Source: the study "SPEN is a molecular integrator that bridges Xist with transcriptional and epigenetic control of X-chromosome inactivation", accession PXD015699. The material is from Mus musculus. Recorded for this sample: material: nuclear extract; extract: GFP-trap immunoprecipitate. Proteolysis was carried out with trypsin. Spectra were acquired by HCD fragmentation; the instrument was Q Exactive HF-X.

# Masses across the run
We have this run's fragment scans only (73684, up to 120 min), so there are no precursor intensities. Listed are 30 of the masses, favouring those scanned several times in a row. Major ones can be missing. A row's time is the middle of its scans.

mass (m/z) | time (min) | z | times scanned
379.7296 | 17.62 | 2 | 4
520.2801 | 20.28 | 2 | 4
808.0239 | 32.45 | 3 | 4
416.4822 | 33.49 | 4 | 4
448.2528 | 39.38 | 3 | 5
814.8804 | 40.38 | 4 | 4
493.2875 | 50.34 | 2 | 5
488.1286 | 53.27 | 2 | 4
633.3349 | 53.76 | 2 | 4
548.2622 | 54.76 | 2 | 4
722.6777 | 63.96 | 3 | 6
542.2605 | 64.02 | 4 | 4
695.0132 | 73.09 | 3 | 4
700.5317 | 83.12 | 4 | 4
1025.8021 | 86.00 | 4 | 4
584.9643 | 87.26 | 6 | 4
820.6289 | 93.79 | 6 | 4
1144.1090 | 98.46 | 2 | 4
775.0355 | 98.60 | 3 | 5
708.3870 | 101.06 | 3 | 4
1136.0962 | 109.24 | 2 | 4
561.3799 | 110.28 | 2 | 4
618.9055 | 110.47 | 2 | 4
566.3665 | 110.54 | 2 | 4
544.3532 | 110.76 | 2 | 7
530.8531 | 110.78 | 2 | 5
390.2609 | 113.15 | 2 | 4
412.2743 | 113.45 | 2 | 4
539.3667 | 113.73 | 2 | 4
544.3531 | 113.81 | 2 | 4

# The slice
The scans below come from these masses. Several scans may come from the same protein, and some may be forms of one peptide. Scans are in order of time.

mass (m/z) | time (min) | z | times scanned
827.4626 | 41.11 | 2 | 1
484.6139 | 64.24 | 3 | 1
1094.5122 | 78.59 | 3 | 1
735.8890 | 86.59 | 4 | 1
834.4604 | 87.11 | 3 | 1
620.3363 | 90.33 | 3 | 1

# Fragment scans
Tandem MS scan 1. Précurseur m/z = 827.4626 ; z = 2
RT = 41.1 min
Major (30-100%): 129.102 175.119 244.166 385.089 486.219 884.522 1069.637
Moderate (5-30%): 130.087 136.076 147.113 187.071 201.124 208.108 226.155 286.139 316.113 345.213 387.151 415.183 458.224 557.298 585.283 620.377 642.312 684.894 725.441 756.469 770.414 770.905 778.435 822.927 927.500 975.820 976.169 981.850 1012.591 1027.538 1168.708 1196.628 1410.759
Peak annotations: a2 (129.102), y1-NH3 (130.087), y1 (147.113), internal GE (187.071), y2-H2O (226.155), y2 (244.166), b3 (286.139), internal GEE (316.113), y3 (345.213), internal GEEA (387.151), b4 (415.183), a5 (458.224), b5 (486.219), b6 (585.283), y14 2+ (620.377), b7 (642.312), y15 2+ (684.894), y8 (756.469), b8 (770.414), y10 (884.522), y12 (1069.637), y13 (1168.708), b14 (1196.628), b16 (1410.759)
Top hit: VGEEAVGKGAGGALLTPK
Match confidence: high, 99%

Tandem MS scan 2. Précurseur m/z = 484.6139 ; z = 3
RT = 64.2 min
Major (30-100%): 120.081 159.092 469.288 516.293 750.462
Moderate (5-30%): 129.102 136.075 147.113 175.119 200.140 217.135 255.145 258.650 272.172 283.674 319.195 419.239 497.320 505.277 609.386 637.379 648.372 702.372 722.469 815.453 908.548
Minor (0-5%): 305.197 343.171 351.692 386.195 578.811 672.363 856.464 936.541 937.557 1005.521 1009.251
Peak annotations: nothing assigned
Top hit: none found

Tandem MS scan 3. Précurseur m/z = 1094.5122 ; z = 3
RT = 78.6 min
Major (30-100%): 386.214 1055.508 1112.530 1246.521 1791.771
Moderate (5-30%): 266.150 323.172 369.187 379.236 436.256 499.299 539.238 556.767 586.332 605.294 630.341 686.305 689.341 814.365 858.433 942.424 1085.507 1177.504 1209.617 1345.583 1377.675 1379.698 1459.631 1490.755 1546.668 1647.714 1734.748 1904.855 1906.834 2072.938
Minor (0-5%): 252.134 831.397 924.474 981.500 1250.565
Peak annotations: internal GPP (252.134), internal PPA (266.150), internal GPPA (323.172), y3-NH3 (369.187), internal PPAL (379.236), y3 (386.214), internal PPALG (436.256), y4 (499.299), b6 (539.238), b11 2+ (556.767), b12 2+ (605.294), y5 (630.341), b7 (686.305), b14 2+ (689.341), b8 (814.365), y7 (858.433), b9 (942.424), b10 (1055.508), y21 2+ (1085.507), b11 (1112.530), y11 (1246.521), y12 (1345.583), b14 (1377.675), y13 (1459.631), b15 (1490.755), y14 (1546.668), y15 (1647.714), y16 (1734.748), y17 (1791.771), y18 (1904.855), y20 (2072.938)
Top hit: AGMAAHFQQLGPPALGSTSNVCP(+15.99)S(-18.01)CPMMLPNR
Match confidence: medium, 70%
Lower-ranked matches: AGMAAHFQQLGPPALGSTSNVCPS(-18.01)CPM(+15.99)MLPNR, very low, 20%
The doubt is over which residue is modified.

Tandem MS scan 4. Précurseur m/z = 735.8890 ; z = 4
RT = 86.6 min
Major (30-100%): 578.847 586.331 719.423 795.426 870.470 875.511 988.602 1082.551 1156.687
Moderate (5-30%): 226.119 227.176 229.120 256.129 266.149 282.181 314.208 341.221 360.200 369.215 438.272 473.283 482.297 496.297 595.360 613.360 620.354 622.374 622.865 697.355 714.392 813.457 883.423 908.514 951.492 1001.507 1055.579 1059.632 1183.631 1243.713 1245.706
Peak annotations: internal PPA (266.149), internal APL (282.181), y7 (795.426), b8 (870.470), y8 (908.514), y9 (1055.579), b10 (1082.551), y11 (1183.631)
Top hit: TVTRVPSEPDPPAPLAEGAFLAETSFLK
Match confidence: low, 60%

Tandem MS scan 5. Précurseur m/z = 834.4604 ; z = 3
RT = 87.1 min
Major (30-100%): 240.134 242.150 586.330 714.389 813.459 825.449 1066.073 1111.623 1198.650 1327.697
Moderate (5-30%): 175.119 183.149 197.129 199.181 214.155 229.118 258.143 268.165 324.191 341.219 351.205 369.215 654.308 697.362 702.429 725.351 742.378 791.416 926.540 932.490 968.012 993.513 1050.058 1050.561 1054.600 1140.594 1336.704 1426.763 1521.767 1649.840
Peak annotations: b3-H2O (240.134), b3 (258.143), internal PVA (268.165), internal PVAT (369.215), y7 (702.429), y18 2+ (932.490), y19 2+ (968.012), y21 2+ (1066.073), y13 (1336.704), y15 (1521.767), y16 (1649.840)
Top hit: GTVLPVATIQNASTAMLMAASVARK
Match confidence: fairly high, 90%

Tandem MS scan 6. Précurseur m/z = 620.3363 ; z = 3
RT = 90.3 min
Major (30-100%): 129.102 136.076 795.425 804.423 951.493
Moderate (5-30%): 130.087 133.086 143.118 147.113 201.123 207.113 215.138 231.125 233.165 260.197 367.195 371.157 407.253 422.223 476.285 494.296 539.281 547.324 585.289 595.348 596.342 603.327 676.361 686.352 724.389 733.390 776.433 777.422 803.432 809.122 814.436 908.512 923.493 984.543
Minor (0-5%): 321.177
Peak annotations: y1-H2O (129.102), y1-NH3 (130.087), y1 (147.113), y2 (260.197), b5 (476.285), y4 (494.296), internal PLAEGA (539.281), b6 (547.324), y5 (595.348), b7 (676.361), y6 (724.389), b8 (733.390), a9 (776.433), y7-H2O (777.422), y7 (795.425), b9 (804.423), y8 (908.512), a10 (923.493), b10 (951.493)
Top hit: PPAPLAEGAFLAETSFLK
Match confidence: high, 99%

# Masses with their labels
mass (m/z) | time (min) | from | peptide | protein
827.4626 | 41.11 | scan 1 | VGEEAVGKGAGGALLTPK | Znf687
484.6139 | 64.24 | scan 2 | unknown | -
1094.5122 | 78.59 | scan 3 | AGMAAHFQQLGPPALGSTSNVCP(+15.99)S(-18.01)CPMMLPNR (site uncertain) | Znf687
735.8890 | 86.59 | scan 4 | TVTRVPSEPDPPAPLAEGAFLAETSFLK (uncertain) | Znf687, if the peptide is right
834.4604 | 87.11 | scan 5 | GTVLPVATIQNASTAMLMAASVARK | Znf687
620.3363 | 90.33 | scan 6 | PPAPLAEGAFLAETSFLK | Znf687

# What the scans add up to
- Scans 1, 3, 5 and 6: 4 peptides of Zinc finger protein 687 (Znf687, Q9D2D7). These scans cover residues 355-372, 398-422, 686-717 and 886-903 of its 1237 residues. Scan 4 may belong here too.